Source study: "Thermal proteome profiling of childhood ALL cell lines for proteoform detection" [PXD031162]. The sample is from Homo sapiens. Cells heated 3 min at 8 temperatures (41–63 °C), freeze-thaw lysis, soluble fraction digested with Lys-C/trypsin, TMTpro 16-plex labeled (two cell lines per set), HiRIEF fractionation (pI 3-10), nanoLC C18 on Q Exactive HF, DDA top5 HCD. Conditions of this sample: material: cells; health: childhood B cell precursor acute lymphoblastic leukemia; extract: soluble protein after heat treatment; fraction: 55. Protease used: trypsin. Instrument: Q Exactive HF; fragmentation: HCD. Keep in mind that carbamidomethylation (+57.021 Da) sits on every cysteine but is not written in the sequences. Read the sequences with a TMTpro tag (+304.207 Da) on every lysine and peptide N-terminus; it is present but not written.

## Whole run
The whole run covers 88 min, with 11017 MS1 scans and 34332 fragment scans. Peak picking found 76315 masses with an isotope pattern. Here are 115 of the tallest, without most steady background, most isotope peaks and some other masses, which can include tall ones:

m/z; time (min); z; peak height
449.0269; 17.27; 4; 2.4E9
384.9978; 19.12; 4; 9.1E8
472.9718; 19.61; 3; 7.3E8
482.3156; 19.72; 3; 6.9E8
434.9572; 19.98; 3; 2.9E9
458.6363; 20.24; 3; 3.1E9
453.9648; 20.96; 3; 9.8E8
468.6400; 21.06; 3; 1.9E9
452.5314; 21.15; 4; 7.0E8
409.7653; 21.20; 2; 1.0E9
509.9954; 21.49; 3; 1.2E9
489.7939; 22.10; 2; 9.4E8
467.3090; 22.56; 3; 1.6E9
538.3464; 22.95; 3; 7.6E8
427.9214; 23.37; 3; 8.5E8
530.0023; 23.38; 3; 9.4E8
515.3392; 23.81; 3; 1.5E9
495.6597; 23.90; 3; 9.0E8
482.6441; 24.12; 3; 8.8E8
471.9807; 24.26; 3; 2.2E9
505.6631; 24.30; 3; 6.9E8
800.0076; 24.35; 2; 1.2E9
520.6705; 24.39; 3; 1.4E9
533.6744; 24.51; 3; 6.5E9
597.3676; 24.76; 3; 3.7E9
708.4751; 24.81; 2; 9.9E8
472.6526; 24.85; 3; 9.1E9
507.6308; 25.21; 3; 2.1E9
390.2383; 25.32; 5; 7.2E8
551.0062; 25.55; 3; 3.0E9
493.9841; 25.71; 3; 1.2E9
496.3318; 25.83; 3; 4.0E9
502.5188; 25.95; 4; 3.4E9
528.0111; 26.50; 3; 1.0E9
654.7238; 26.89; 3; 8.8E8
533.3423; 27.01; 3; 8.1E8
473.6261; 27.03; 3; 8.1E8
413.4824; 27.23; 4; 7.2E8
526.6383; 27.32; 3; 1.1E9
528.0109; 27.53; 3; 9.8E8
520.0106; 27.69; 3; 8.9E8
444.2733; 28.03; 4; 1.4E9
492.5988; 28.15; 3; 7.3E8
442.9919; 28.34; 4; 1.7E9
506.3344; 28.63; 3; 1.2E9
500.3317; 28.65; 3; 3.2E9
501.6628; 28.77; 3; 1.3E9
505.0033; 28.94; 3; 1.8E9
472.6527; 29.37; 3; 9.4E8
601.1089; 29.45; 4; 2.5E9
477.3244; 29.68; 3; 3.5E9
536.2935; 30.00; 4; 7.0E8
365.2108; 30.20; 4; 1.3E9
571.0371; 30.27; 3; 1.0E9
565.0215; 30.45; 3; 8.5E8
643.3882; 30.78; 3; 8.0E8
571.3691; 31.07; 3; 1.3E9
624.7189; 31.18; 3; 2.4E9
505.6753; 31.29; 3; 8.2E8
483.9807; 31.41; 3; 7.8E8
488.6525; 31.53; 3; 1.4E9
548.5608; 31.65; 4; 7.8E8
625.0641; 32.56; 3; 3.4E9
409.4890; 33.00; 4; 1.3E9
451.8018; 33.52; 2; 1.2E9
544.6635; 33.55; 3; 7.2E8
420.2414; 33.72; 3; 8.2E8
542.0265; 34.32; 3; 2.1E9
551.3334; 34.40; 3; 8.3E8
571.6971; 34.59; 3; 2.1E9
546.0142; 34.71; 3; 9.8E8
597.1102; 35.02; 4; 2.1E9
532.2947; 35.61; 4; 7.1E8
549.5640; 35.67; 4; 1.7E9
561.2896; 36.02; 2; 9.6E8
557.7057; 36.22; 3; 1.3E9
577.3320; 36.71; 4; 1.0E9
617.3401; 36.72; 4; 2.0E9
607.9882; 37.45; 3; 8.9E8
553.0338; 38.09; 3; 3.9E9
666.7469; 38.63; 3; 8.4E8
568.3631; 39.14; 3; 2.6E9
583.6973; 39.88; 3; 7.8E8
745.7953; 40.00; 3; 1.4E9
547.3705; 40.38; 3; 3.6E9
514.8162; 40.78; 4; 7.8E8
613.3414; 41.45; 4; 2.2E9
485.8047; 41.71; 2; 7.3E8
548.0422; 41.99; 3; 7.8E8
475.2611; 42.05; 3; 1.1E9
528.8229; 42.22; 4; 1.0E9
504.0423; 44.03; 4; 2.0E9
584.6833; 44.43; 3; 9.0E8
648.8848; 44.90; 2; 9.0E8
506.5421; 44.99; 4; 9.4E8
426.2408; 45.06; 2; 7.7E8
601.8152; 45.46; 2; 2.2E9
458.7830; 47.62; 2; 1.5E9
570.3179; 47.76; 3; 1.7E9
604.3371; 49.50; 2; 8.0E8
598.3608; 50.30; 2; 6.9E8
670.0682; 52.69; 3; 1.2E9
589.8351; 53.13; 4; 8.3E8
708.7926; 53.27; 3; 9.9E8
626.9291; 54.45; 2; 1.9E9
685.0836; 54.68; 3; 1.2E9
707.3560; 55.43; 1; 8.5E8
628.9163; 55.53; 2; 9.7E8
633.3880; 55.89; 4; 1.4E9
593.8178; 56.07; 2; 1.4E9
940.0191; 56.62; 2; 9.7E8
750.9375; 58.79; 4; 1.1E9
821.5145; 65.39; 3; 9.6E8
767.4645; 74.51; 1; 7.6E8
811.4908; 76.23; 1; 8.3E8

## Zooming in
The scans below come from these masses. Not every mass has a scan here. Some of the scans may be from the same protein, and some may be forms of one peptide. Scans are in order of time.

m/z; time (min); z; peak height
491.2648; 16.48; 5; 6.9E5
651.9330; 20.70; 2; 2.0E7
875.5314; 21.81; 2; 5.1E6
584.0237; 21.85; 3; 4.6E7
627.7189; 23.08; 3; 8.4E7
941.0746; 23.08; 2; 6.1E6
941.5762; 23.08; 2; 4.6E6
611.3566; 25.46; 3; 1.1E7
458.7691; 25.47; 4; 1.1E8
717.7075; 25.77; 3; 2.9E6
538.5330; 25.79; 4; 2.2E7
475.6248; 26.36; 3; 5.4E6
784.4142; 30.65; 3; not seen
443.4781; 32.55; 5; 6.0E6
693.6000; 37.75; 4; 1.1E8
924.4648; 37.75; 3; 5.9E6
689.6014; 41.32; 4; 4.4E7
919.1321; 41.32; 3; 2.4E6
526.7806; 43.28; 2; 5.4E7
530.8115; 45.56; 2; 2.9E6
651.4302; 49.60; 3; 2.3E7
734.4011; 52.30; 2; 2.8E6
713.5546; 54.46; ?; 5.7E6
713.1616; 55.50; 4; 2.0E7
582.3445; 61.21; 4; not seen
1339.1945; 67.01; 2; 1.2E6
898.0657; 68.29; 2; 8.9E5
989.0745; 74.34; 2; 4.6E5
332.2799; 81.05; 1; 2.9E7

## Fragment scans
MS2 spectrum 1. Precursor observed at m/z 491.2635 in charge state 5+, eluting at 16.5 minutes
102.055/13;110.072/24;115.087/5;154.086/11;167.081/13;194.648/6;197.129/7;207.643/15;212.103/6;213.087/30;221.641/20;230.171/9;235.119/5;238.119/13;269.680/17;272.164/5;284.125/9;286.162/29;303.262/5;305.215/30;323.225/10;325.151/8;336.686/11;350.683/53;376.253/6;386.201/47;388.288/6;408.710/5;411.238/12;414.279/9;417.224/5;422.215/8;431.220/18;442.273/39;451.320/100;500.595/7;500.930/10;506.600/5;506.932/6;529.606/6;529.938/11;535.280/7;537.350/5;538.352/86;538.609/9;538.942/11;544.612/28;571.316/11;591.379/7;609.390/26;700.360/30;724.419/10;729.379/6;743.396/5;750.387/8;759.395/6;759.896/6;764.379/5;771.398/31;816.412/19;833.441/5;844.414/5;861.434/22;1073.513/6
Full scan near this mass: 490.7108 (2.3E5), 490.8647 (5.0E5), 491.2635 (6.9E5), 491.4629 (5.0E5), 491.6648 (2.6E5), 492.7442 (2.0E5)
Plausible peptides:
- HEEAPGHRPTTNPN(deam)ASK 0.98
Annotation: 451.32 -> y1 +K, 538.35 -> y2 +S, 269.68 -> y2^2+, 609.39 -> y3 +A, 724.42 -> y4 +N(deam), 411.24 -> y5^2+ +P, 442.27 -> b1 +H, 221.64 -> b1^2+, 571.32 -> b2 +E, 286.16 -> b2^2+, 700.36 -> b3 +E, 350.68 -> b3^2+, 771.40 -> b4 +A, 386.20 -> b4^2+, 759.40 -> b11^2+, 506.60 -> b11^3+, 816.41 -> b12^2+ +N, 544.61 -> b12^3+, 591.38 -> y3-H2O, 750.39 -> b11-H2O^2+, 414.28 -> a1, 212.10 -> NP internal, 213.09 -> PN(deam) internal, 284.13 -> PN(deam)A internal, 102.06 -> immonium E, 110.07 -> immonium H, 305.22 -> cleaved tag, 506.93 -> b11^3+ iso1, 759.90 -> b11^2+ iso1

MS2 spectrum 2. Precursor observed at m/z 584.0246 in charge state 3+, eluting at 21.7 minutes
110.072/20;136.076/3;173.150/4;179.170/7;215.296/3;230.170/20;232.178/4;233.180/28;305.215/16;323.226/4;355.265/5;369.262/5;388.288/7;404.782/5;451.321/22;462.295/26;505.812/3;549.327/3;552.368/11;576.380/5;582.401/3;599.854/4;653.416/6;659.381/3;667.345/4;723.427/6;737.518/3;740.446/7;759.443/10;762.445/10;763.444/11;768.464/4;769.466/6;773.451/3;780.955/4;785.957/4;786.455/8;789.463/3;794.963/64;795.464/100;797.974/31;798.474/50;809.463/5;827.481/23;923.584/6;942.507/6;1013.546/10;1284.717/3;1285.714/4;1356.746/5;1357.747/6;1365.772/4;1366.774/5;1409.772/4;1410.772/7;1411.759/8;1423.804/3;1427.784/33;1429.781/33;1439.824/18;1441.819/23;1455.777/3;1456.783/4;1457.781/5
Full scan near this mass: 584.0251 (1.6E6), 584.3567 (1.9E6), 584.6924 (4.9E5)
Plausible peptides:
- KADSSTTK 0.99
Annotation: 451.32 -> y1 +K, 552.37 -> y2 +T, 653.42 -> y3 +T, 740.45 -> y4 +S, 827.48 -> y5 +S, 942.51 -> y6 +D, 1013.55 -> y7 +A, 737.52 -> b1 +K, 369.26 -> b1^2+, 404.78 -> b2^2+ +A, 923.58 -> b3 +D, 462.30 -> b3^2+, 505.81 -> b4^2+ +S, 549.33 -> b5^2+ +S, 599.85 -> b6^2+ +T, 723.43 -> y4-NH3, 809.46 -> y5-H2O, 305.22 -> cleaved tag

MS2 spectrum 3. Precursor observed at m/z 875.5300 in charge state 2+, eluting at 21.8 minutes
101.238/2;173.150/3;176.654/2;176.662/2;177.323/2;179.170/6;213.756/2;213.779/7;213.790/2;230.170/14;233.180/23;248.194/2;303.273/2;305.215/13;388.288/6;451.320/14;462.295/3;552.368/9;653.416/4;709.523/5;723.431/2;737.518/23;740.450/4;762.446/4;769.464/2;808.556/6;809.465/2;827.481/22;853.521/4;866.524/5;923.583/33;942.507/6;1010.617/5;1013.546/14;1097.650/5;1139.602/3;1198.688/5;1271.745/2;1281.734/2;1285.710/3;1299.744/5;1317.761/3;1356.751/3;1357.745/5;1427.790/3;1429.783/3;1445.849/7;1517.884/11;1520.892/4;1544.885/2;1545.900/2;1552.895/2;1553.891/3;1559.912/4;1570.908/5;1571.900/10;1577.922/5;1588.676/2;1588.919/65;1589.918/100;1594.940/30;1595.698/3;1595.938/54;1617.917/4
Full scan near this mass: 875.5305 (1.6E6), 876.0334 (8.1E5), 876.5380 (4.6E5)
The same neutral mass as scan 2, in a different charge state and at about the same time. Shared peaks include scan 2's b3, y1, y2, y3, y4, y5, y6 and y7.
Plausible peptides:
- KADSSTTK 0.99
Annotation: 451.32 -> y1 +K, 552.37 -> y2 +T, 653.42 -> y3 +T, 740.45 -> y4 +S, 827.48 -> y5 +S, 942.51 -> y6 +D, 1013.55 -> y7 +A, 737.52 -> b1 +K, 808.56 -> b2 +A, 923.58 -> b3 +D, 1010.62 -> b4 +S, 1097.65 -> b5 +S, 1198.69 -> b6 +T, 1299.74 -> b7 +T, 809.47 -> y5-H2O, 1281.73 -> b7-H2O, 709.52 -> a1, 1271.75 -> a7, 866.52 -> precursor-H2O^2+, 305.22 -> cleaved tag

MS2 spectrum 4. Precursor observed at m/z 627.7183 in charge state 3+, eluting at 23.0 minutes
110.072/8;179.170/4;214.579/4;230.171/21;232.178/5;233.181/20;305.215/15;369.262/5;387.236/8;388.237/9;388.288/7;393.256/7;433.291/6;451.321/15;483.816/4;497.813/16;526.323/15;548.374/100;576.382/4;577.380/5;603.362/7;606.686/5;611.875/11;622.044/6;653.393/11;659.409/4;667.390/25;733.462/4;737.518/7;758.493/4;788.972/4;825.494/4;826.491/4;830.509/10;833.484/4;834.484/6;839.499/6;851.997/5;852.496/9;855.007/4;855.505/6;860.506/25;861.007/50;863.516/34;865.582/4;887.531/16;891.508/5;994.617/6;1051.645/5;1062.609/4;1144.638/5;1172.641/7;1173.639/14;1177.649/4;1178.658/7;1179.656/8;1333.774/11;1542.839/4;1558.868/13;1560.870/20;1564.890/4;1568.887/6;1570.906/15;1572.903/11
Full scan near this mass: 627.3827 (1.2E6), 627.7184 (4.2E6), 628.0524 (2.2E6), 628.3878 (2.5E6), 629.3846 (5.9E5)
Plausible peptides:
- KQEGPGQPK 0.99
Annotation: 451.32 -> y1 +K, 548.37 -> y2 +P, 733.46 -> y4 +GQ, 830.51 -> y5 +P, 887.53 -> y6 +G, 1144.64 -> y8 +QE, 737.52 -> b1 +K, 369.26 -> b1^2+, 865.58 -> b2 +Q, 433.29 -> b2^2+, 994.62 -> b3 +E, 497.81 -> b3^2+, 1051.65 -> b4 +G, 526.32 -> b4^2+, 603.36 -> b6^2+ +PG, 1333.77 -> b7 +Q, 667.39 -> b7^2+, 659.41 -> y3-NH3, 622.04 -> precursor-NH3^3+, 305.22 -> cleaved tag

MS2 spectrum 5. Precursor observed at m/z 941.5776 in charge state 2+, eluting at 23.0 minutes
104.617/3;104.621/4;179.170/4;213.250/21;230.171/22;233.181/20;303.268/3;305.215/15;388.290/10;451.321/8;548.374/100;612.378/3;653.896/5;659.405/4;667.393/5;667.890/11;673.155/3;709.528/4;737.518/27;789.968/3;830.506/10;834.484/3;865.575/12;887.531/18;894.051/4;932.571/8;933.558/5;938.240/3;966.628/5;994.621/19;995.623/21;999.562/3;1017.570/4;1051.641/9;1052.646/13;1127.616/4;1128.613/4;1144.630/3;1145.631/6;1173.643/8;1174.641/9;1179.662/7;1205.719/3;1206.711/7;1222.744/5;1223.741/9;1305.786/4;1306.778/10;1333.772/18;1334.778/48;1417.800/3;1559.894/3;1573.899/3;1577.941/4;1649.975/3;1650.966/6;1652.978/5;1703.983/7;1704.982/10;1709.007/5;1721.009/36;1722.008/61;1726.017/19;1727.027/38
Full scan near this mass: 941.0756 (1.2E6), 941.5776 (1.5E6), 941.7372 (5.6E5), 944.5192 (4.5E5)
Plausible peptides:
- KQEGPGQPK as its M+1 isotope 0.99
Annotation: 451.32 -> y1 +K, 548.37 -> y2 +P, 830.51 -> y5 +PGQ, 887.53 -> y6 +G, 1144.63 -> y8 +QE, 737.52 -> b1 +K, 865.58 -> b2 +Q, 994.62 -> b3 +E, 1051.64 -> b4 +G, 1205.72 -> b6 +PG, 1333.77 -> b7 +Q, 667.39 -> b7^2+, 659.41 -> y3-NH3, 709.53 -> a1, 966.63 -> a3, 1305.79 -> a7, 305.22 -> cleaved tag, 667.89 -> b7^2+ iso1, 995.62 -> b3 iso1, 1052.65 -> b4 iso1, 1145.63 -> y8 iso1, 1306.78 -> a7 iso1, 1334.78 -> b7 iso1

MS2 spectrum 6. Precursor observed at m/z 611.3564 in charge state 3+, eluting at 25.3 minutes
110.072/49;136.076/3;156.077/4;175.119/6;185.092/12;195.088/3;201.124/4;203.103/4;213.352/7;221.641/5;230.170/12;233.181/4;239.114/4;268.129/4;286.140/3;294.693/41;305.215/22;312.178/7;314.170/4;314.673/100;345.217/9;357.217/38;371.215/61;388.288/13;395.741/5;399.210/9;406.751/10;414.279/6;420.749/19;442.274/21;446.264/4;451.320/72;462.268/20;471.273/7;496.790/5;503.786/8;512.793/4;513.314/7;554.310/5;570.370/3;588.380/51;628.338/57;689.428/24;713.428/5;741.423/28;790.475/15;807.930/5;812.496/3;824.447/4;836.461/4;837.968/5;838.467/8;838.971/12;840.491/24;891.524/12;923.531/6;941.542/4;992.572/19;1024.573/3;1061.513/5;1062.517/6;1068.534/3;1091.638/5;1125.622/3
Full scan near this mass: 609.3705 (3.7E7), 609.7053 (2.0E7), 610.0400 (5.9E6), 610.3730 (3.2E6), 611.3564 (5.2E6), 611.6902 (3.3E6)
Plausible peptides:
- HADIVTTTTHK 0.99
Annotation: 451.32 -> y1 +K, 588.38 -> y2 +H, 294.69 -> y2^2+, 689.43 -> y3 +T, 345.22 -> y3^2+, 790.48 -> y4 +T, 395.74 -> y4^2+, 891.52 -> y5 +T, 446.26 -> y5^2+, 992.57 -> y6 +T, 496.79 -> y6^2+, 1091.64 -> y7 +V, 442.27 -> b1 +H, 221.64 -> b1^2+, 513.31 -> b2 +A, 628.34 -> b3 +D, 314.67 -> b3^2+, 741.42 -> b4 +I, 371.22 -> b4^2+, 840.49 -> b5 +V, 420.75 -> b5^2+, 941.54 -> b6 +T, 471.27 -> b6^2+, 570.37 -> y2-H2O, 923.53 -> b6-H2O, 462.27 -> b6-H2O^2+, 1024.57 -> b7-H2O, 512.79 -> b7-H2O^2+, 1125.62 -> b8-H2O, 414.28 -> a1, 713.43 -> a4, 812.50 -> a5, 185.09 -> TT-H2O internal, 201.12 -> VT internal, 203.10 -> TT internal, 239.11 -> TH internal, 110.07 -> immonium H, 305.22 -> cleaved tag

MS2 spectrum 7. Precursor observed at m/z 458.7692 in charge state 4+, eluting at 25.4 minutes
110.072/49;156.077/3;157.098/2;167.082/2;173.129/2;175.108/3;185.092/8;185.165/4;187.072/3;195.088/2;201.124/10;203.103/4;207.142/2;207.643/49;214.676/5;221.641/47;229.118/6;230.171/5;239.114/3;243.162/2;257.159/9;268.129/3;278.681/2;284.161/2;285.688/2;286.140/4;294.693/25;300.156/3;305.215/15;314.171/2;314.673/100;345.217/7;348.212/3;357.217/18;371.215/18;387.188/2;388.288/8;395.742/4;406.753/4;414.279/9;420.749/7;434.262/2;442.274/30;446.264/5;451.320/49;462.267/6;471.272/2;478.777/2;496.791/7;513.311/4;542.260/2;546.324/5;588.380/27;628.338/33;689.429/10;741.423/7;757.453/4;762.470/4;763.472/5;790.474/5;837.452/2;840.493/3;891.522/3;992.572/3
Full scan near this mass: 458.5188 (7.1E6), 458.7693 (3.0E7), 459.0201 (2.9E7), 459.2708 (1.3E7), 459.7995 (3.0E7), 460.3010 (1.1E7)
Same neutral mass as scan 6, in a different charge state and at about the same time. Recurring here: that scan's y3, y3^2+, y4, y4^2+, y5, y5^2+, y6 and y6^2+.
Plausible peptides:
- HADIVTTTTHK 0.99
Annotation: 451.32 -> y1 +K, 588.38 -> y2 +H, 294.69 -> y2^2+, 689.43 -> y3 +T, 345.22 -> y3^2+, 790.47 -> y4 +T, 395.74 -> y4^2+, 891.52 -> y5 +T, 446.26 -> y5^2+, 992.57 -> y6 +T, 496.79 -> y6^2+, 546.32 -> y7^2+ +V, 442.27 -> b1 +H, 221.64 -> b1^2+, 513.31 -> b2 +A, 257.16 -> b2^2+, 628.34 -> b3 +D, 314.67 -> b3^2+, 741.42 -> b4 +I, 371.22 -> b4^2+, 840.49 -> b5 +V, 420.75 -> b5^2+, 471.27 -> b6^2+ +T, 462.27 -> b6-H2O^2+, 414.28 -> a1, 173.13 -> VT-CO internal, 175.11 -> TT-CO internal, 185.09 -> TT-H2O internal, 187.07 -> AD internal, 201.12 -> VT internal, 203.10 -> TT internal, 229.12 -> DI internal, 239.11 -> TH internal, 300.16 -> ADI internal, 110.07 -> immonium H, 305.22 -> cleaved tag

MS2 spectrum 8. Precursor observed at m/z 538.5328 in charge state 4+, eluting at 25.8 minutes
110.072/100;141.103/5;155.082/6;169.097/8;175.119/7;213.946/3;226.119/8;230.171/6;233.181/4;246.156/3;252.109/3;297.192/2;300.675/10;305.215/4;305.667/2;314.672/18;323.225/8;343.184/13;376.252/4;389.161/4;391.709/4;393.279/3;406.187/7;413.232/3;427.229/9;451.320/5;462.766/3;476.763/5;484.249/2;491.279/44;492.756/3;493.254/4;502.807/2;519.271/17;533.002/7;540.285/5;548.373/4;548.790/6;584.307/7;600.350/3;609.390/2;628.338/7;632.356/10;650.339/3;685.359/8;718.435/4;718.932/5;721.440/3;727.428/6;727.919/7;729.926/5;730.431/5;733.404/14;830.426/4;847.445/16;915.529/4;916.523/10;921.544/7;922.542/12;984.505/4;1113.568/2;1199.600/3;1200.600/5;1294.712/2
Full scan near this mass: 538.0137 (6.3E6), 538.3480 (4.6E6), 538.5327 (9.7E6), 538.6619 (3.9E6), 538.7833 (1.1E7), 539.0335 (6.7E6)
Plausible peptides:
- ADHGPAVSGAHNTIICAR 0.99
Annotation: 175.12 -> y1 +R, 246.16 -> y2 +A, 406.19 -> y3 +C, 519.27 -> y4 +I, 632.36 -> y5 +I, 733.40 -> y6 +T, 847.45 -> y7 +N, 984.51 -> y8 +H, 492.76 -> y8^2+, 1199.60 -> y11 +SGA, 376.25 -> b1 +A, 491.28 -> b2 +D, 628.34 -> b3 +H, 314.67 -> b3^2+, 685.36 -> b4 +G, 343.18 -> b4^2+, 391.71 -> b5^2+ +P, 427.23 -> b6^2+ +A, 476.76 -> b7^2+ +V, 548.79 -> b9^2+ +SG, 584.31 -> b10^2+ +A, 389.16 -> y3-NH3, 830.43 -> y7-NH3, 305.67 -> b3-H2O^2+, 141.10 -> PA-CO internal, 155.08 -> GP internal, 169.10 -> PA internal, 226.12 -> GPA internal, 252.11 -> HN internal, 110.07 -> immonium H, 305.22 -> cleaved tag, 493.25 -> y8^2+ iso1, 1200.60 -> y11 iso1

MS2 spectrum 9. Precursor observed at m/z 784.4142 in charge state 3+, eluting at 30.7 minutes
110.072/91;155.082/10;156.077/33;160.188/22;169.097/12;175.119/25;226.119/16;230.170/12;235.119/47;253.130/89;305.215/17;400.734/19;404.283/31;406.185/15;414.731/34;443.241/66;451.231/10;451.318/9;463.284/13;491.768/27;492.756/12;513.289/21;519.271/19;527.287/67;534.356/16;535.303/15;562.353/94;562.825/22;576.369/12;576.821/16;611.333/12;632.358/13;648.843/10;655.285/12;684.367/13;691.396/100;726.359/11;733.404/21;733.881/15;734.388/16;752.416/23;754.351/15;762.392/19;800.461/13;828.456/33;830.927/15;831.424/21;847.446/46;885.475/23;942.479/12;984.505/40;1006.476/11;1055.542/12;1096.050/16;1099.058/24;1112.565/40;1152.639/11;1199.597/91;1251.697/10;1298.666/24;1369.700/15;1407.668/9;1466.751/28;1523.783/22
Relative to scan 8, the neutral mass is about 200.12 Da heavier. Recurring here: that scan's y3, y4, y5, y6, y7, y8, y8^2+ and y11. Shifted by that mass, divided by the ion's charge: that scan's b1 to 576.37 (b3 here), b2 to 691.40 (b4 here), b3 to 828.46 (b5 here), b3^2+ to 414.73 (b5^2+ here), b4 to 885.48 (b6 here).
Plausible peptides:
- VTADHGPAVSGAHNTIICAR 0.99
Annotation: 175.12 -> y1 +R, 406.19 -> y3 +CA, 519.27 -> y4 +I, 632.36 -> y5 +I, 733.40 -> y6 +T, 847.45 -> y7 +N, 984.51 -> y8 +H, 492.76 -> y8^2+, 1055.54 -> y9 +A, 1112.57 -> y10 +G, 1199.60 -> y11 +S, 1298.67 -> y12 +V, 1369.70 -> y13 +A, 1466.75 -> y14 +P, 733.88 -> y14^2+, 1523.78 -> y15 +G, 762.39 -> y15^2+, 830.93 -> y16^2+ +H, 404.28 -> b1 +V, 576.37 -> b3 +TA, 691.40 -> b4 +D, 828.46 -> b5 +H, 414.73 -> b5^2+, 885.48 -> b6 +G, 443.24 -> b6^2+, 491.77 -> b7^2+ +P, 527.29 -> b8^2+ +A, 1152.64 -> b9 +V, 576.82 -> b9^2+, 648.84 -> b11^2+ +SG, 684.37 -> b12^2+ +A, 611.33 -> b10-H2O^2+, 800.46 -> a5, 155.08 -> GP internal, 169.10 -> PA internal, 226.12 -> GPA internal, 110.07 -> immonium H, 305.22 -> cleaved tag, 734.39 -> y14^2+ iso1, 831.42 -> y16^2+ iso1

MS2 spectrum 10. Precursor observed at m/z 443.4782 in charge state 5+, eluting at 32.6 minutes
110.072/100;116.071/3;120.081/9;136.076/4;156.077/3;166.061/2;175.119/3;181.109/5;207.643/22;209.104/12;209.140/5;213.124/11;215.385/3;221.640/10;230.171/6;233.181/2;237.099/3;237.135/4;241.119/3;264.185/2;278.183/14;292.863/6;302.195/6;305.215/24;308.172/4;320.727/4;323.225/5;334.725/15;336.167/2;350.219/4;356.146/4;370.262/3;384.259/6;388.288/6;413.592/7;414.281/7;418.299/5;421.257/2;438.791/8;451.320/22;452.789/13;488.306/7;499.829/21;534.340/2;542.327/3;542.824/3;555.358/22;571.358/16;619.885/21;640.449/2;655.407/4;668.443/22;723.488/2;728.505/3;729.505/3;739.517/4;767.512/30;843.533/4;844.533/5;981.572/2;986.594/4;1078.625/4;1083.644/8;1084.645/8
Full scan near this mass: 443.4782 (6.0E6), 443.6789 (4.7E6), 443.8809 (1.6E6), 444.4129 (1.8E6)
Plausible peptides:
- HLLVHAPE(me)DKK 0.85
- HLLVHAPED(me)KK 0.05
Annotation for the first candidate: 451.32 -> y1 +K, 499.83 -> y3^2+ +DK, 571.36 -> y4^2+ +E(me), 619.89 -> y5^2+ +P, 413.59 -> y5^3+, 655.41 -> y6^2+ +A, 221.64 -> b1^2+ +H, 555.36 -> b2 +L, 278.18 -> b2^2+, 668.44 -> b3 +L, 334.73 -> b3^2+, 767.51 -> b4 +V, 384.26 -> b4^2+, 452.79 -> b5^2+ +H, 302.20 -> b5^3+, 488.31 -> b6^2+ +A, 414.28 -> a1, 640.45 -> a3, 739.52 -> a4, 181.11 -> HA-CO internal, 209.10 -> HA internal, 209.14 -> VH-CO internal, 213.12 -> PE(me)-CO internal, 237.14 -> VH internal, 241.12 -> PE(me) internal, 308.17 -> VHA internal, 350.22 -> LVH internal, 356.15 -> PE(me)D internal, 421.26 -> LVHA internal, 110.07 -> immonium H, 305.22 -> cleaved tag

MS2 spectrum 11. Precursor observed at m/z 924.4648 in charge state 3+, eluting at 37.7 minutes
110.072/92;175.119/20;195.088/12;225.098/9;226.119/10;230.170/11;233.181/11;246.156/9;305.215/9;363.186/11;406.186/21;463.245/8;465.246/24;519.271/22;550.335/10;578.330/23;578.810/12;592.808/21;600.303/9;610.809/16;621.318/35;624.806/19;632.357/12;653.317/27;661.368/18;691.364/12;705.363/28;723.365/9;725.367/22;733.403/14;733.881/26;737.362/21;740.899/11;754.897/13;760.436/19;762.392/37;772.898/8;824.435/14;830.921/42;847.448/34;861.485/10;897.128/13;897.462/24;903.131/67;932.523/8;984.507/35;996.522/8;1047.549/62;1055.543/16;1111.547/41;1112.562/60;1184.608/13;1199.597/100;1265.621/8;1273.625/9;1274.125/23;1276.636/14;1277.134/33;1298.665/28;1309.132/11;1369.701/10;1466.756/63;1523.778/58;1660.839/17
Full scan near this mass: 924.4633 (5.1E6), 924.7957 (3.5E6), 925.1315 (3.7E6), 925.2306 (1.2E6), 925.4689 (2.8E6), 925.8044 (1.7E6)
Relative to scan 9, the neutral mass is about 420.15 Da heavier. The peaks in common include that scan's y11, y12, y13, y14, y14^2+, y15, y15^2+ and y16^2+. Shifted by that mass, divided by the ion's charge: that scan's b1 to 824.44 (b4 here), b3 to 996.52 (b6 here), b4 to 1111.55 (b7 here), b5^2+ to 624.81 (b8^2+ here), b6^2+ to 653.32 (b9^2+ here).
Plausible peptides:
- CLM(ox)VTADHGPAVSGAHNTIICAR 0.99
Annotation: 175.12 -> y1 +R, 246.16 -> y2 +A, 406.19 -> y3 +C, 519.27 -> y4 +I, 632.36 -> y5 +I, 733.40 -> y6 +T, 847.45 -> y7 +N, 984.51 -> y8 +H, 1055.54 -> y9 +A, 1112.56 -> y10 +G, 1199.60 -> y11 +S, 600.30 -> y11^2+, 1298.67 -> y12 +V, 1369.70 -> y13 +A, 1466.76 -> y14 +P, 733.88 -> y14^2+, 1523.78 -> y15 +G, 762.39 -> y15^2+, 1660.84 -> y16 +H, 830.92 -> y16^2+, 465.25 -> b1 +C, 578.33 -> b2 +L, 725.37 -> b3 +M(ox), 824.44 -> b4 +V, 996.52 -> b6 +TA, 1111.55 -> b7 +D, 624.81 -> b8^2+ +H, 653.32 -> b9^2+ +G, 737.36 -> b11^2+ +PA, 661.37 -> b3-CH4SO, 760.44 -> b4-CH4SO, 861.49 -> b5-CH4SO, 932.52 -> b6-CH4SO, 1047.55 -> b7-CH4SO, 1184.61 -> b8-CH4SO, 550.34 -> a2, 903.13 -> precursor-CH4SO^3+, 195.09 -> HG internal, 226.12 -> GPA internal, 110.07 -> immonium H, 305.22 -> cleaved tag

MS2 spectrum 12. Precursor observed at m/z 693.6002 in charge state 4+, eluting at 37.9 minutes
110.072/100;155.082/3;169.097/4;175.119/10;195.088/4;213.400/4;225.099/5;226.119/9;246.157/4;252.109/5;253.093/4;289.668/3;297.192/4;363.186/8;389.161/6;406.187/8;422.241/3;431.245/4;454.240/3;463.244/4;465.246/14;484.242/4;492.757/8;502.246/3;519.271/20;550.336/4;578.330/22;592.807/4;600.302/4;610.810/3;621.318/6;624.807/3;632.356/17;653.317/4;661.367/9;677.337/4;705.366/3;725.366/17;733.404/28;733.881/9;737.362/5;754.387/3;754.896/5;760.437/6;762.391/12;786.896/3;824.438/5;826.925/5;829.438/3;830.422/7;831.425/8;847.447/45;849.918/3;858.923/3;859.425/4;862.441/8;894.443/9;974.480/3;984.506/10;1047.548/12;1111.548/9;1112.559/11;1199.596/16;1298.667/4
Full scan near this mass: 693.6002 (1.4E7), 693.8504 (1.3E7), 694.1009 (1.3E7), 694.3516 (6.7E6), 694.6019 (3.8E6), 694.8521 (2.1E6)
Same neutral mass as scan 11, at another charge and at about the same time. The peaks in common include scan 11's y7, y8, y10, y11, y11^2+, y12, y14^2+ and y15^2+.
Plausible peptides:
- CLM(ox)VTADHGPAVSGAHNTIICAR 0.99
Annotation: 175.12 -> y1 +R, 246.16 -> y2 +A, 406.19 -> y3 +C, 519.27 -> y4 +I, 632.36 -> y5 +I, 733.40 -> y6 +T, 847.45 -> y7 +N, 984.51 -> y8 +H, 492.76 -> y8^2+, 1112.56 -> y10 +GA, 1199.60 -> y11 +S, 600.30 -> y11^2+, 1298.67 -> y12 +V, 733.88 -> y14^2+ +PA, 762.39 -> y15^2+ +G, 974.48 -> y19^2+, 465.25 -> b1 +C, 578.33 -> b2 +L, 725.37 -> b3 +M(ox), 824.44 -> b4 +V, 1111.55 -> b7 +TAD, 624.81 -> b8^2+ +H, 653.32 -> b9^2+ +G, 737.36 -> b11^2+ +PA, 786.90 -> b12^2+ +V, 858.92 -> b14^2+ +SG, 894.44 -> b15^2+ +A, 389.16 -> y3-NH3, 502.25 -> y4-NH3, 829.44 -> y7-H2O, 484.24 -> y8-NH3^2+, 661.37 -> b3-CH4SO, 760.44 -> b4-CH4SO, 1047.55 -> b7-CH4SO, 849.92 -> b14-H2O^2+, 550.34 -> a2, 155.08 -> GP internal, 169.10 -> PA internal, 195.09 -> HG internal, 225.10 -> DH-CO internal, 226.12 -> GPA internal, 252.11 -> HN internal, 253.09 -> DH internal, 110.07 -> immonium H, 859.43 -> b14^2+ iso1

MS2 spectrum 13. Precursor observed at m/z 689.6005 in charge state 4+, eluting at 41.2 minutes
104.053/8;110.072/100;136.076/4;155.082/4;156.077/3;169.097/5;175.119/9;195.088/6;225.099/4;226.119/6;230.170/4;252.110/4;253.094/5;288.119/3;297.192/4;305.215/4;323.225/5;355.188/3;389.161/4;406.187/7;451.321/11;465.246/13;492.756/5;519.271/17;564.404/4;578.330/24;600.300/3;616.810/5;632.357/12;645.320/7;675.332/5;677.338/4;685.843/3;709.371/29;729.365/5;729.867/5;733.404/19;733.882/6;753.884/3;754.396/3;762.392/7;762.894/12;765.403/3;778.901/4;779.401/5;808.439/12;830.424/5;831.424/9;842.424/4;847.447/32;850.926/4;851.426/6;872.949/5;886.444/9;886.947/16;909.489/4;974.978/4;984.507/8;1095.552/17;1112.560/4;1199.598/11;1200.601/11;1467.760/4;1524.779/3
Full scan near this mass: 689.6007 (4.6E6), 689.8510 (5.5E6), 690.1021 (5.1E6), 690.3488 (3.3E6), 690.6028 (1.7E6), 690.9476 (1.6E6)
Relative to scan 12, the neutral mass is about 16.00 Da lighter. The peaks in common include that scan's y7, y8, y8^2+, y10, y11, y11^2+, y14^2+ and y15^2+. Shifted by that mass, divided by the ion's charge: that scan's b3 to 709.37, b4 to 808.44, b7 to 1095.55, b8^2+ to 616.81, b9^2+ to 645.32.
Plausible peptides:
- CLMVTADHGPAVSGAHNTIICAR 0.99
Annotation: 175.12 -> y1 +R, 406.19 -> y3 +CA, 519.27 -> y4 +I, 632.36 -> y5 +I, 733.40 -> y6 +T, 847.45 -> y7 +N, 984.51 -> y8 +H, 492.76 -> y8^2+, 1112.56 -> y10 +GA, 1199.60 -> y11 +S, 600.30 -> y11^2+, 733.88 -> y14^2+ +PAV, 762.39 -> y15^2+ +G, 465.25 -> b1 +C, 578.33 -> b2 +L, 709.37 -> b3 +M, 808.44 -> b4 +V, 909.49 -> b5 +T, 1095.55 -> b7 +AD, 616.81 -> b8^2+ +H, 645.32 -> b9^2+ +G, 729.37 -> b11^2+ +PA, 778.90 -> b12^2+ +V, 850.93 -> b14^2+ +SG, 886.44 -> b15^2+ +A, 389.16 -> y3-NH3, 830.42 -> y7-NH3, 753.88 -> y15-NH3^2+, 155.08 -> GP internal, 169.10 -> PA internal, 195.09 -> HG internal, 225.10 -> DH-CO internal, 226.12 -> GPA internal, 252.11 -> HN internal, 253.09 -> DH internal, 288.12 -> TAD internal, 104.05 -> immonium M, 110.07 -> immonium H, 305.22 -> cleaved tag, 729.87 -> b11^2+ iso1, 762.89 -> y15^2+ iso1, 779.40 -> b12^2+ iso1, 851.43 -> b14^2+ iso1, 886.95 -> b15^2+ iso1, 1200.60 -> y11 iso1

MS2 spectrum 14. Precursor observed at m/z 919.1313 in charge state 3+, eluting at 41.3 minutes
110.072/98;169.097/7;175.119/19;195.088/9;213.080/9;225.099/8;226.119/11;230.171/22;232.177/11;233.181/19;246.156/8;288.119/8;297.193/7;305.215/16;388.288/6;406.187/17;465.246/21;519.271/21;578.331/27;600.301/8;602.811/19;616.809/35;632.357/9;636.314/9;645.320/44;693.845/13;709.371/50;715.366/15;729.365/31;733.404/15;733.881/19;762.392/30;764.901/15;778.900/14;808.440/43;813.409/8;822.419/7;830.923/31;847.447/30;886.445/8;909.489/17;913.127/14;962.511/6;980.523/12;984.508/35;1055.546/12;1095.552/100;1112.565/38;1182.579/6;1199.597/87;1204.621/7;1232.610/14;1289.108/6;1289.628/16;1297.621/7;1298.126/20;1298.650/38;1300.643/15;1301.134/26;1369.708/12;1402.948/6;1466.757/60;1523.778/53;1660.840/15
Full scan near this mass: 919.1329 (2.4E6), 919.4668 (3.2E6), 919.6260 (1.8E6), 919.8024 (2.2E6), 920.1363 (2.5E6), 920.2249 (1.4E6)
The same neutral mass as scan 13, at another charge and at about the same time. Shared peaks include scan 13's y6, y7, y8, y10, y11, y11^2+, y14^2+ and y15^2+.
Plausible peptides:
- CLMVTADHGPAVSGAHNTIICAR 0.99
Annotation: 175.12 -> y1 +R, 246.16 -> y2 +A, 406.19 -> y3 +C, 519.27 -> y4 +I, 632.36 -> y5 +I, 733.40 -> y6 +T, 847.45 -> y7 +N, 984.51 -> y8 +H, 1055.55 -> y9 +A, 1112.57 -> y10 +G, 1199.60 -> y11 +S, 600.30 -> y11^2+, 1369.71 -> y13 +AV, 1466.76 -> y14 +P, 733.88 -> y14^2+, 1523.78 -> y15 +G, 762.39 -> y15^2+, 1660.84 -> y16 +H, 830.92 -> y16^2+, 465.25 -> b1 +C, 578.33 -> b2 +L, 709.37 -> b3 +M, 808.44 -> b4 +V, 909.49 -> b5 +T, 980.52 -> b6 +A, 1095.55 -> b7 +D, 1232.61 -> b8 +H, 616.81 -> b8^2+, 1289.63 -> b9 +G, 645.32 -> b9^2+, 693.85 -> b10^2+ +P, 729.37 -> b11^2+ +A, 778.90 -> b12^2+ +V, 822.42 -> b13^2+ +S, 886.45 -> b15^2+ +GA, 1182.58 -> y11-NH3, 962.51 -> b6-H2O, 636.31 -> b9-H2O^2+, 813.41 -> b13-H2O^2+, 1204.62 -> a8, 913.13 -> precursor-H2O^3+, 169.10 -> PA internal, 195.09 -> HG internal, 226.12 -> GPA internal, 288.12 -> TAD internal, 110.07 -> immonium H, 305.22 -> cleaved tag

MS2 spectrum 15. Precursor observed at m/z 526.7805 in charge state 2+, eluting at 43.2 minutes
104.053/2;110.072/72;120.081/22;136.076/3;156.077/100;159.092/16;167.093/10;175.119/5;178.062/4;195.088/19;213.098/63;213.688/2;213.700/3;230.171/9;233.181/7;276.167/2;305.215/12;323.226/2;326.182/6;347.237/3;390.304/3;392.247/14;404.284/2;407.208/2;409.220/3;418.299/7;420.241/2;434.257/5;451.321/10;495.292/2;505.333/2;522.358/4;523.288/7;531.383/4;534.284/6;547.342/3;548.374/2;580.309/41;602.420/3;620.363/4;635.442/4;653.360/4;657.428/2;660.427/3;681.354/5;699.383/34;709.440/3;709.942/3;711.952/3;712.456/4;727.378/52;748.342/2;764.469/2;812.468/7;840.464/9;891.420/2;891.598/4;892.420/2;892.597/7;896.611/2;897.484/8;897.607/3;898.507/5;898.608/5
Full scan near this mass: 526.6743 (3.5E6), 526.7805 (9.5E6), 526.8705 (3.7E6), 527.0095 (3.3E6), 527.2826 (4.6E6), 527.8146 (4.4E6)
Plausible peptides:
- SMGFIGH 0.98
Annotation: 156.08 -> y1 +H, 213.10 -> y2 +G, 326.18 -> y3 +I, 392.25 -> b1 +S, 523.29 -> b2 +M, 580.31 -> b3 +G, 727.38 -> b4 +F, 840.46 -> b5 +I, 897.48 -> b6 +G, 195.09 -> y2-H2O, 495.29 -> a2, 699.38 -> a4, 812.47 -> a5, 104.05 -> immonium M, 110.07 -> immonium H, 120.08 -> immonium F, 305.22 -> cleaved tag

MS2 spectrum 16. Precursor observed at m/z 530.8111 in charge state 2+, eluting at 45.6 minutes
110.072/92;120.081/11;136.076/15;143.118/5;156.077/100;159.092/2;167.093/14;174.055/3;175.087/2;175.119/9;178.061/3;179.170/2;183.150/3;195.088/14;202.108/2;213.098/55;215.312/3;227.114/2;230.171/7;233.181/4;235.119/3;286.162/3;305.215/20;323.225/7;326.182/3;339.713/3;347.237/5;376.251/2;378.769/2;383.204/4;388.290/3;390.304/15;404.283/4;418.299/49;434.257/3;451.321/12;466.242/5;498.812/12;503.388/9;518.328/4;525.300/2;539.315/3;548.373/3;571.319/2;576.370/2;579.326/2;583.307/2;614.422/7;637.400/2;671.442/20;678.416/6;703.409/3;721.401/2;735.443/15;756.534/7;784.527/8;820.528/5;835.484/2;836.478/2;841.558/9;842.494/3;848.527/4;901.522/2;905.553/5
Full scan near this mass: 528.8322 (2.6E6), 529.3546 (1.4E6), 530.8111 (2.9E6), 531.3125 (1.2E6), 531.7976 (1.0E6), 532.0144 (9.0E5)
Plausible peptides:
- LIM(ox)GIGH 0.98
Annotation: 156.08 -> y1 +H, 213.10 -> y2 +G, 326.18 -> y3 +I, 383.20 -> y4 +G, 418.30 -> b1 +L, 678.42 -> b3 +IM(ox), 735.44 -> b4 +G, 848.53 -> b5 +I, 905.55 -> b6 +G, 195.09 -> y2-H2O, 466.24 -> y5-CH4SO, 579.33 -> y6-CH4SO, 614.42 -> b3-CH4SO, 671.44 -> b4-CH4SO, 784.53 -> b5-CH4SO, 390.30 -> a1, 503.39 -> a2, 820.53 -> a5, 498.81 -> precursor-CH4SO^2+, 110.07 -> immonium H, 305.22 -> cleaved tag

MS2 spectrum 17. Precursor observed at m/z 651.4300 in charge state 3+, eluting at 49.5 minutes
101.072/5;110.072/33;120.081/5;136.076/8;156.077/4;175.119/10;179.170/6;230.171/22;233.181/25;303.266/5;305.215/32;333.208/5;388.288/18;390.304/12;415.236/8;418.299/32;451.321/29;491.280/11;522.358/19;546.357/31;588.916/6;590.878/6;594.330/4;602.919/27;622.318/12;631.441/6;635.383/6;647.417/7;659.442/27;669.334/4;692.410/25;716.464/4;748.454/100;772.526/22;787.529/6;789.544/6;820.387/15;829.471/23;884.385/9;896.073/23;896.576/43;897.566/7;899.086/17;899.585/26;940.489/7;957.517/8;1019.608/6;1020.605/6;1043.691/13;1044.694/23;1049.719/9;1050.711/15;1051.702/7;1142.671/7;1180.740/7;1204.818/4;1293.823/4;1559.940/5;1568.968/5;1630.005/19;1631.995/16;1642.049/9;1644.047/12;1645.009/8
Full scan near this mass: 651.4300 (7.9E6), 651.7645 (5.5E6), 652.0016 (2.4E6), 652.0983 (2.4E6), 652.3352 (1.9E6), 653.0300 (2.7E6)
Plausible peptides:
- LQILKPEAK 0.99
Annotation: 451.32 -> y1 +K, 522.36 -> y2 +A, 748.45 -> y4 +PE, 590.88 -> y5^2+ +K, 647.42 -> y6^2+ +L, 418.30 -> b1 +L, 546.36 -> b2 +Q, 659.44 -> b3 +I, 772.53 -> b4 +L, 1204.82 -> b5 +K, 602.92 -> b5^2+, 390.30 -> a1, 631.44 -> a3, 101.07 -> immonium Q, 305.22 -> cleaved tag

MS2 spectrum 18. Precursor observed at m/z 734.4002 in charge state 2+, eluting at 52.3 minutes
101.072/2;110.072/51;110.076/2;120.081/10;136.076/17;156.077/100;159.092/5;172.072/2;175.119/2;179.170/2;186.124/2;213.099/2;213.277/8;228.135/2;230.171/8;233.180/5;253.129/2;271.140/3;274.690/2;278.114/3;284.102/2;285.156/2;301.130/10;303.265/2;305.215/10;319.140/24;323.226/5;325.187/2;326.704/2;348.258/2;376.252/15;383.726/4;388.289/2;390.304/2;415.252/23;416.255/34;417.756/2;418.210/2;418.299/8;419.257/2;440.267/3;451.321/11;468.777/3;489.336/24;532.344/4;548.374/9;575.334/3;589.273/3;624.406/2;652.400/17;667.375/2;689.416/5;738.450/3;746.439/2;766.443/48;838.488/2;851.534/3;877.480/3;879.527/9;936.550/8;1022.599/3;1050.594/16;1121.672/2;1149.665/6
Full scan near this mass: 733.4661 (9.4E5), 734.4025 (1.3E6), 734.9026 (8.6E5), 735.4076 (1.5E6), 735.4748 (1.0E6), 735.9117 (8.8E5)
Plausible peptides:
- ALYNIGNVYH 0.50
- ALYNLGNVYH 0.50
Annotation for the first candidate: 156.08 -> y1 +H, 319.14 -> y2 +Y, 418.21 -> y3 +V, 589.27 -> y5 +GN, 376.25 -> b1 +A, 489.34 -> b2 +L, 652.40 -> b3 +Y, 766.44 -> b4 +N, 879.53 -> b5 +I, 936.55 -> b6 +G, 1050.59 -> b7 +N, 1149.67 -> b8 +V, 301.13 -> y2-H2O, 348.26 -> a1, 624.41 -> a3, 738.45 -> a4, 851.53 -> a5, 1022.60 -> a7, 1121.67 -> a8, 172.07 -> GN internal, 228.14 -> NI internal, 271.14 -> GNV internal, 278.11 -> YN internal, 285.16 -> NIG internal, 110.07 -> immonium H, 136.08 -> immonium Y, 305.22 -> cleaved tag

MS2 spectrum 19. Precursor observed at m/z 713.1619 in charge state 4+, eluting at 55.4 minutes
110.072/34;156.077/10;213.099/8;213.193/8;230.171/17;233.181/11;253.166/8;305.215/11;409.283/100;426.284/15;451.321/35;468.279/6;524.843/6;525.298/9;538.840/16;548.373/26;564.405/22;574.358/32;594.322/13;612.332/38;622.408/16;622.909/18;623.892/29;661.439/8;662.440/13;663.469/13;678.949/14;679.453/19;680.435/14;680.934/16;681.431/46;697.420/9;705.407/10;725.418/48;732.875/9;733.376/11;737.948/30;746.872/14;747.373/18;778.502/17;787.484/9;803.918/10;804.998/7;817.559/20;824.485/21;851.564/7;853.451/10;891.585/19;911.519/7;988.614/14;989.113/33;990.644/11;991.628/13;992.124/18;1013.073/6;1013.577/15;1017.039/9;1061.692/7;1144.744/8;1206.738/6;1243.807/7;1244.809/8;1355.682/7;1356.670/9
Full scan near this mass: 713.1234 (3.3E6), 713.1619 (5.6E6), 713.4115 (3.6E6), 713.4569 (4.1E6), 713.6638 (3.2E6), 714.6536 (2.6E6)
Plausible peptides:
- GYSLVSGGTDNHLVLVDLRPK as its M+1 isotope 0.75
- GYSLVSGGTDN(deam)HLVLVDLRPK 0.10
Annotation for the first candidate: 451.32 -> y1 +K, 548.37 -> y2 +P, 817.56 -> y4 +LR, 409.28 -> y4^2+, 1144.74 -> y7 +LVD, 1243.81 -> y8 +V, 622.41 -> y8^2+, 678.95 -> y9^2+ +L, 1013.07 -> y16^2+, 525.30 -> b2 +GY, 612.33 -> b3 +S, 725.42 -> b4 +L, 824.49 -> b5 +V, 911.52 -> b6 +S, 1355.68 -> b11, 746.87 -> b12^2+ +H, 594.32 -> b3-H2O, 697.42 -> a4, 110.07 -> immonium H, 305.22 -> cleaved tag, 622.91 -> y8^2+ iso1, 679.45 -> y9^2+ iso1, 747.37 -> b12^2+ iso1, 1013.58 -> y16^2+ iso1, 1244.81 -> y8 iso1

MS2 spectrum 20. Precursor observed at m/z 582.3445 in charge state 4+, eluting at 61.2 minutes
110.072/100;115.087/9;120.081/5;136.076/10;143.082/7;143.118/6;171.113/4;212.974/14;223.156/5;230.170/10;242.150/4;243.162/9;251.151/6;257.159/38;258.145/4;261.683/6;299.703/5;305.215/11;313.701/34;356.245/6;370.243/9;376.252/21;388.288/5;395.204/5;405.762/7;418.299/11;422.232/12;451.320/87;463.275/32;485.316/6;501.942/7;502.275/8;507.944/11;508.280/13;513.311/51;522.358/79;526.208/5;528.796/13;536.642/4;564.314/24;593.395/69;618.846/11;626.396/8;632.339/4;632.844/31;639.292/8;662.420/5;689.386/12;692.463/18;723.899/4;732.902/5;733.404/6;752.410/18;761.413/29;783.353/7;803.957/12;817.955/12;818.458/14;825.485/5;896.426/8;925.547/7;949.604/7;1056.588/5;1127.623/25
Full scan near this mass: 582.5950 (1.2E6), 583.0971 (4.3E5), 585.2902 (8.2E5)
Plausible peptides:
- AHLLADMAHISGLVAAK 0.99
Annotation: 451.32 -> y1 +K, 522.36 -> y2 +A, 261.68 -> y2^2+, 593.40 -> y3 +A, 692.46 -> y4 +V, 949.60 -> y7 +SGL, 376.25 -> b1 +A, 513.31 -> b2 +H, 257.16 -> b2^2+, 626.40 -> b3 +L, 313.70 -> b3^2+, 370.24 -> b4^2+ +L, 405.76 -> b5^2+ +A, 925.55 -> b6 +D, 463.28 -> b6^2+, 1056.59 -> b7 +M, 528.80 -> b7^2+, 1127.62 -> b8 +A, 564.31 -> b8^2+, 632.84 -> b9^2+ +H, 422.23 -> b9^3+, 689.39 -> b10^2+ +I, 732.90 -> b11^2+ +S, 761.41 -> b12^2+ +G, 507.94 -> b12^3+, 817.96 -> b13^2+ +L, 723.90 -> b11-H2O^2+, 752.41 -> b12-H2O^2+, 485.32 -> a2, 115.09 -> AA-CO internal, 143.08 -> AA internal, 143.12 -> GL-CO internal, 171.11 -> GL internal, 223.16 -> HL-CO internal, 242.15 -> VAA internal, 251.15 -> HL internal, 258.15 -> ISG internal, 395.20 -> HISG internal, 110.07 -> immonium H, 305.22 -> cleaved tag, 508.28 -> b12^3+ iso1, 733.40 -> b11^2+ iso1, 818.46 -> b13^2+ iso1

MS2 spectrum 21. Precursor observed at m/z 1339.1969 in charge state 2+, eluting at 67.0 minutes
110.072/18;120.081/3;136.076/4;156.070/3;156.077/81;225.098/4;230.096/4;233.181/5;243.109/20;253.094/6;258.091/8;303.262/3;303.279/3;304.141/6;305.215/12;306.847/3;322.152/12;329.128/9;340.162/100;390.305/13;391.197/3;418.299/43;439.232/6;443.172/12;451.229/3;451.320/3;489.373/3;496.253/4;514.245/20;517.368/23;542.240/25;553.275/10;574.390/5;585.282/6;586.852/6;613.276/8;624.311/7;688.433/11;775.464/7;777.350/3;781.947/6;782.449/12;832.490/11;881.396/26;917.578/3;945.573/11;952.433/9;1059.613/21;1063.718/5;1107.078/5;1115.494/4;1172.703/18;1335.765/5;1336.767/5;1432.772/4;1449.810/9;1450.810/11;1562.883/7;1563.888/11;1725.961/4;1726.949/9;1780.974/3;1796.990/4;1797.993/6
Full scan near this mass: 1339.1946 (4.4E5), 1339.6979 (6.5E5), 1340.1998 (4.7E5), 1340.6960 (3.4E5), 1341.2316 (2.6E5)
Plausible peptides:
- IVGNSGLNIYNLYAPCAGGVPSH 0.99
Annotation: 156.08 -> y1 +H, 243.11 -> y2 +S, 340.16 -> y3 +P, 439.23 -> y4 +V, 496.25 -> y5 +G, 553.28 -> y6 +G, 624.31 -> y7 +A, 881.40 -> y9 +PC, 952.43 -> y10 +A, 1115.49 -> y11 +Y, 418.30 -> b1 +I, 517.37 -> b2 +V, 574.39 -> b3 +G, 688.43 -> b4 +N, 775.46 -> b5 +S, 832.49 -> b6 +G, 945.57 -> b7 +L, 1059.61 -> b8 +N, 1172.70 -> b9 +I, 1335.77 -> b10 +Y, 1449.81 -> b11 +N, 1562.88 -> b12 +L, 1725.96 -> b13 +Y, 1796.99 -> b14 +A, 225.10 -> y2-H2O, 322.15 -> y3-H2O, 1432.77 -> b11-NH3, 390.31 -> a1, 489.37 -> a2, 917.58 -> a7, 230.10 -> PC-CO internal, 258.09 -> PC internal, 329.13 -> APC internal, 391.20 -> NIY internal, 443.17 -> PCAGG internal, 542.24 -> PCAGGV internal, 110.07 -> immonium H, 136.08 -> immonium Y, 305.22 -> cleaved tag, 1336.77 -> b10 iso1, 1450.81 -> b11 iso1, 1563.89 -> b12 iso1, 1797.99 -> b14 iso1

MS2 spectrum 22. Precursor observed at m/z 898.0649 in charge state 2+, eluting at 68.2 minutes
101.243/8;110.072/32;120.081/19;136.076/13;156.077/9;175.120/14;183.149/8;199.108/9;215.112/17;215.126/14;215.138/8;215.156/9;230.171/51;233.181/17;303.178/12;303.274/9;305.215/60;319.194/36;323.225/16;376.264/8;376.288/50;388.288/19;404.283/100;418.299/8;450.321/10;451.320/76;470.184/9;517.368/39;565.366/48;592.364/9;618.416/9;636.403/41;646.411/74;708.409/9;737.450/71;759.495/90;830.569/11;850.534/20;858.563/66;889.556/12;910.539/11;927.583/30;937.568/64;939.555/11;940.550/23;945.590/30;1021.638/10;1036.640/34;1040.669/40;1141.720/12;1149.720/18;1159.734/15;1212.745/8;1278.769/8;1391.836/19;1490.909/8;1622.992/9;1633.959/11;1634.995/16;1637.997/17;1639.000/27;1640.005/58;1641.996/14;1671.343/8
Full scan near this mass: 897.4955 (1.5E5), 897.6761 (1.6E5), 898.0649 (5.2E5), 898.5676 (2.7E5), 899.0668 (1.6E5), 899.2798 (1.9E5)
Plausible peptides:
- VLELVSITANK 0.99
Annotation: 451.32 -> y1 +K, 565.37 -> y2 +N, 636.40 -> y3 +A, 737.45 -> y4 +T, 850.53 -> y5 +I, 937.57 -> y6 +S, 1036.64 -> y7 +V, 1149.72 -> y8 +L, 1278.77 -> y9 +E, 1391.84 -> y10 +L, 404.28 -> b1 +V, 517.37 -> b2 +L, 646.41 -> b3 +E, 759.50 -> b4 +L, 858.56 -> b5 +V, 945.59 -> b6 +S, 1159.73 -> b8 +IT, 927.58 -> b6-H2O, 1040.67 -> b7-H2O, 1141.72 -> b8-H2O, 1212.75 -> b9-H2O, 376.29 -> a1, 618.42 -> a3, 830.57 -> a5, 889.56 -> precursor-NH3^2+, 215.14 -> IT internal, 305.22 -> cleaved tag

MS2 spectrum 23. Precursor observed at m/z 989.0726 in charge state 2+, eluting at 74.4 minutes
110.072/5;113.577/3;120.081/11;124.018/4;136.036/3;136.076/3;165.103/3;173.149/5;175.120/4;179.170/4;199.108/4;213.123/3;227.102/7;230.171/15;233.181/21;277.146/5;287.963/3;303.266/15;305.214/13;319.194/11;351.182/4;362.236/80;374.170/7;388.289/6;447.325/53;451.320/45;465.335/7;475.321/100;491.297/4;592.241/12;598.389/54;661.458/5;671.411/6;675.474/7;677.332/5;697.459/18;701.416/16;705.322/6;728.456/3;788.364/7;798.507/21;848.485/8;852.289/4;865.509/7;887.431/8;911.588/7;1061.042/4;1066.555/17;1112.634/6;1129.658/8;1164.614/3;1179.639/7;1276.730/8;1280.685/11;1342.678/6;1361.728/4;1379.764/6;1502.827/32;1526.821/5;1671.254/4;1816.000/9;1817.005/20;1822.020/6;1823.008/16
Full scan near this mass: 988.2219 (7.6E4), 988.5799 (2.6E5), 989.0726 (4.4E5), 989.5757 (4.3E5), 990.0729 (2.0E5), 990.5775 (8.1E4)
Plausible peptides:
- GIPEFW(diox)LTVFK 0.90
Annotation: 451.32 -> y1 +K, 598.39 -> y2 +F, 697.46 -> y3 +V, 798.51 -> y4 +T, 911.59 -> y5 +L, 1129.66 -> y6 +W(diox), 1276.73 -> y7 +F, 1502.83 -> y9 +PE, 362.24 -> b1 +G, 475.32 -> b2 +I, 701.42 -> b4 +PE, 848.49 -> b5 +F, 1066.56 -> b6 +W(diox), 1179.64 -> b7 +L, 1280.69 -> b8 +T, 1379.76 -> b9 +V, 1526.82 -> b10 +F, 1112.63 -> y6-NH3, 447.33 -> a2, 199.11 -> PE-CO internal, 227.10 -> PE internal, 374.17 -> PEF internal, 592.24 -> PEFW(diox) internal, 705.32 -> PEFW(diox)L internal, 120.08 -> immonium F, 305.21 -> cleaved tag

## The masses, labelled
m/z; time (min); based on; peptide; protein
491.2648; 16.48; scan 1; HEEAPGHRPTTNPN(deam)ASK; CSRP1
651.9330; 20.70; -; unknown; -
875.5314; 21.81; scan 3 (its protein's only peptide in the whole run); KADSSTTK; DEK (rests on one peptide)
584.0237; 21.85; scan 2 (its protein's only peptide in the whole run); KADSSTTK; DEK (rests on one peptide)
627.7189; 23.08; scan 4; KQEGPGQPK; PRKRIP1
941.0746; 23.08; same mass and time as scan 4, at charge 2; KQEGPGQPK; PRKRIP1
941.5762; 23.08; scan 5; KQEGPGQPK as its M+1 isotope; PRKRIP1
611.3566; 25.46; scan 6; HADIVTTTTHK; SHMT2
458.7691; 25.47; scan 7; HADIVTTTTHK; SHMT2
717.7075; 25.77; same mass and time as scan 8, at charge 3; ADHGPAVSGAHNTIICAR; ACLY
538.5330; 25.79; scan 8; ADHGPAVSGAHNTIICAR; ACLY
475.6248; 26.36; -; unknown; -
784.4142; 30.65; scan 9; VTADHGPAVSGAHNTIICAR; ACLY
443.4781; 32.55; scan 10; HLLVHAPE(me)DKK (site uncertain); ACLY
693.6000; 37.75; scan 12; CLM(ox)VTADHGPAVSGAHNTIICAR; ACLY
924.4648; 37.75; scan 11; CLM(ox)VTADHGPAVSGAHNTIICAR; ACLY
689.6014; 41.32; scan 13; CLMVTADHGPAVSGAHNTIICAR; ACLY
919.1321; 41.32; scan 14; CLMVTADHGPAVSGAHNTIICAR; ACLY
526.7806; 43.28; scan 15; SMGFIGH; ACLY
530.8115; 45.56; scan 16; LIM(ox)GIGH; ACLY
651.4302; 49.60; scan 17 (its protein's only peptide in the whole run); LQILKPEAK; DUSP12 (rests on one peptide)
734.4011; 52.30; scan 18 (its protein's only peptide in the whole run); ALYNIGNVYH (I or L uncertain); GPSM1 (or a close relative) (rests on one peptide)
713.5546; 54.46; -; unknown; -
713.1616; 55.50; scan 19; GYSLVSGGTDNHLVLVDLRPK as its M+1 isotope (uncertain); SHMT2
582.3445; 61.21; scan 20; AHLLADMAHISGLVAAK; SHMT2
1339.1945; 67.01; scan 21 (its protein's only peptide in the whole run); IVGNSGLNIYNLYAPCAGGVPSH; CTSA (rests on one peptide)
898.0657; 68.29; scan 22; VLELVSITANK; SHMT2
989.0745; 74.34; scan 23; GIPEFW(diox)LTVFK; NAP1L1
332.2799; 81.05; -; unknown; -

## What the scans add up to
- Scans 6, 7, 19, 20 and 22: 4 peptides of Serine hydroxymethyltransferase, mitochondrial (SHMT2, P34897). These scans cover residues 246-262, 270-280, 369-389 and 399-409 of its 504 residues.
- Scans 8, 9, 10, 11, 12, 13, 14, 15 and 16: 6 peptides of ATP-citrate synthase (ACLY, P53396). These scans cover residues 168-178, 893-915, 969-975 and 1066-1072 of its 1101 residues.